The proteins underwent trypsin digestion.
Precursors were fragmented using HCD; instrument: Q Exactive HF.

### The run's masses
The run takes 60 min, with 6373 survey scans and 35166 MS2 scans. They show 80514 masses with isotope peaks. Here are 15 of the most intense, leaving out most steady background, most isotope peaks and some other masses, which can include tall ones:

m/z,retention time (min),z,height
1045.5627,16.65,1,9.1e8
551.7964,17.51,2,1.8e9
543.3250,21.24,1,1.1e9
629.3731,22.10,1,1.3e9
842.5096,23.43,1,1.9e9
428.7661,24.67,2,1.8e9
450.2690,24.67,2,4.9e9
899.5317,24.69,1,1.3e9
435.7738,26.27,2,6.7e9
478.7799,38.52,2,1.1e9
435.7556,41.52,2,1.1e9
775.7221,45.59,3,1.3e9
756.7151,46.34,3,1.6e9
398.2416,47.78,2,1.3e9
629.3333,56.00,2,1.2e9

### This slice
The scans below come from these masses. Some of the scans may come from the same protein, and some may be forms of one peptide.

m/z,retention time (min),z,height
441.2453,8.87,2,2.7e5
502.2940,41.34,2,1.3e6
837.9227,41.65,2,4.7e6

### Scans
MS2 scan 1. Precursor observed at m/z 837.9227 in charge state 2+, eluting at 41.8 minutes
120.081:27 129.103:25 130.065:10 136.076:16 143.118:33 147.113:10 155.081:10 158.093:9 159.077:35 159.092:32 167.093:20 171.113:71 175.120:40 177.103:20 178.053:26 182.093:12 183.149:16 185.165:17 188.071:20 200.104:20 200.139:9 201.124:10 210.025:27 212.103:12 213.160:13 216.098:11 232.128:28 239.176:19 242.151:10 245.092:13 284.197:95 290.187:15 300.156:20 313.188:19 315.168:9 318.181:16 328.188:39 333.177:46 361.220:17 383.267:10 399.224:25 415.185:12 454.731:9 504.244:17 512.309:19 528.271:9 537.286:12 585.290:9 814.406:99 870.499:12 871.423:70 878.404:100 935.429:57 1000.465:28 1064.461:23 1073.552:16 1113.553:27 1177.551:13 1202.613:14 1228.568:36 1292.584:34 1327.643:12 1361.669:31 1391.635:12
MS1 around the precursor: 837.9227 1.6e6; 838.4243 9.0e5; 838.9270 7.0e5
Identified fragments:
| m/z | ion |
|---|---|
| 175.120 | y1 +R |
| 361.220 | y3 +SV |
| 878.404 | y8 |
| 1064.461 | y9 +E[Carbamidomethyl] |
| 1177.551 | y10 +L |
| 1292.584 | y11 +D |
| 1391.635 | y12 +V |
| 171.113 | b2 +AV |
| 284.197 | b3 +L |
| 383.267 | b4 +V |
| 158.093 | y1-17 |
| 814.406 | y8-64 |
| 1000.465 | y9-64 |
| 1113.553 | y10-64 |
| 1327.643 | y12-64 |
| 143.118 | a2 |
| 328.188 | LVD internal |
| 415.185 | DLE[Carbamidomethyl] internal |
Best candidate: AVLVDLE[Carbamidomethyl]PGTM[Oxidation]DSVR
Reliability: 40%
Competing matches: AVLVDLEPGTM[Oxidation]D[Carbamidomethyl]SVR (30%)

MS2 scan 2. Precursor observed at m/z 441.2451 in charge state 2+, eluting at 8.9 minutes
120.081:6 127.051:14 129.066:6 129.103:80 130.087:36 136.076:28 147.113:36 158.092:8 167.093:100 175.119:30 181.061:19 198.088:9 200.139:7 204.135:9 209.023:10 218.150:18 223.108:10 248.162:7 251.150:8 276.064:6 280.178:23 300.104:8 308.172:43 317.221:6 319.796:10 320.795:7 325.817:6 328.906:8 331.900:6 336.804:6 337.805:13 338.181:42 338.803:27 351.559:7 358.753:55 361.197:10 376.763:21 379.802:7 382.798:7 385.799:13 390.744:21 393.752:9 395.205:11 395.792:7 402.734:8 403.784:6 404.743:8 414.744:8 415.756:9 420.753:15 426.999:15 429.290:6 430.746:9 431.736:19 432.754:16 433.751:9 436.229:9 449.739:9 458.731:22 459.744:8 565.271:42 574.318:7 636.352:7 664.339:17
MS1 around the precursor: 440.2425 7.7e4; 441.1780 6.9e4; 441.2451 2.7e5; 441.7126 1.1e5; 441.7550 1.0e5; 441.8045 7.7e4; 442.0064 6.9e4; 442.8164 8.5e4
Identified fragments:
| m/z | ion |
|---|---|
| 147.113 | y1 +K |
| 218.150 | y2 +A |
| 317.221 | y3 +V |
| 574.318 | y6 +AGE |
| 308.172 | b2 +H[Carbamidomethyl]L |
| 436.229 | b4 +AG |
| 565.271 | b5 +E |
| 664.339 | b6 +V |
| 129.103 | y1-18 |
| 130.087 | y1-17 |
| 200.139 | y2-18 |
| 361.197 | b3-18 |
| 167.093 | a1 |
| 280.178 | a2 |
Best candidate: H[Carbamidomethyl]LAGEVAK
Reliability: 55%
Competing matches: [Carbamidomethyl]-HLAGEVAK (10%)

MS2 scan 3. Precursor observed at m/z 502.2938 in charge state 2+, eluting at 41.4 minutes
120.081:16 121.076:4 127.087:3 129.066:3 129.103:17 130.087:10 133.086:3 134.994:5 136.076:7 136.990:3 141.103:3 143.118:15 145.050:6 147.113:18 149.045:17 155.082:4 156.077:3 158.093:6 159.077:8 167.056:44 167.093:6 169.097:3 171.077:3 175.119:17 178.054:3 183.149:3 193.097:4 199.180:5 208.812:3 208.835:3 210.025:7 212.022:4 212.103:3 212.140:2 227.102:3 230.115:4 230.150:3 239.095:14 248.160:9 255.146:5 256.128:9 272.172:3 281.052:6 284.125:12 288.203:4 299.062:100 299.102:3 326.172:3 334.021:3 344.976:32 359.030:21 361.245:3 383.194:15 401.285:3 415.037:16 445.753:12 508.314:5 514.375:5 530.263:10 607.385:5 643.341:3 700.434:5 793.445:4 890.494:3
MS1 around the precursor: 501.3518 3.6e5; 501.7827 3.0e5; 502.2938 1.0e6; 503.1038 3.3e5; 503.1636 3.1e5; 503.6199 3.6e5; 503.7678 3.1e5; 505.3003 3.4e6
Identified fragments:
| m/z | ion |
|---|---|
| 147.113 | y1 +K |
| 248.160 | y2 +T |
| 361.245 | y3 +L |
| 508.314 | y4 +F |
| 607.385 | y5 +V |
| 793.445 | y6 +E[Carbamidomethyl] |
| 890.494 | y7 +P |
| 445.753 | y7^2+ |
| 643.341 | b5 |
| 129.103 | y1-18 |
| 130.087 | y1-17 |
| 230.150 | y2-18 |
| 183.149 | a2 |
| 120.081 | immonium F |
Best candidate: IPE[Carbamidomethyl]VFLTK
Reliability: 90%

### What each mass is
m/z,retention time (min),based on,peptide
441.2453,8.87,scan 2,H[Carbamidomethyl]LAGEVAK (uncertain)
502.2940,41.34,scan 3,IPE[Carbamidomethyl]VFLTK
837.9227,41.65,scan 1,AVLVDLE[Carbamidomethyl]PGTM[Oxidation]DSVR (only a guess)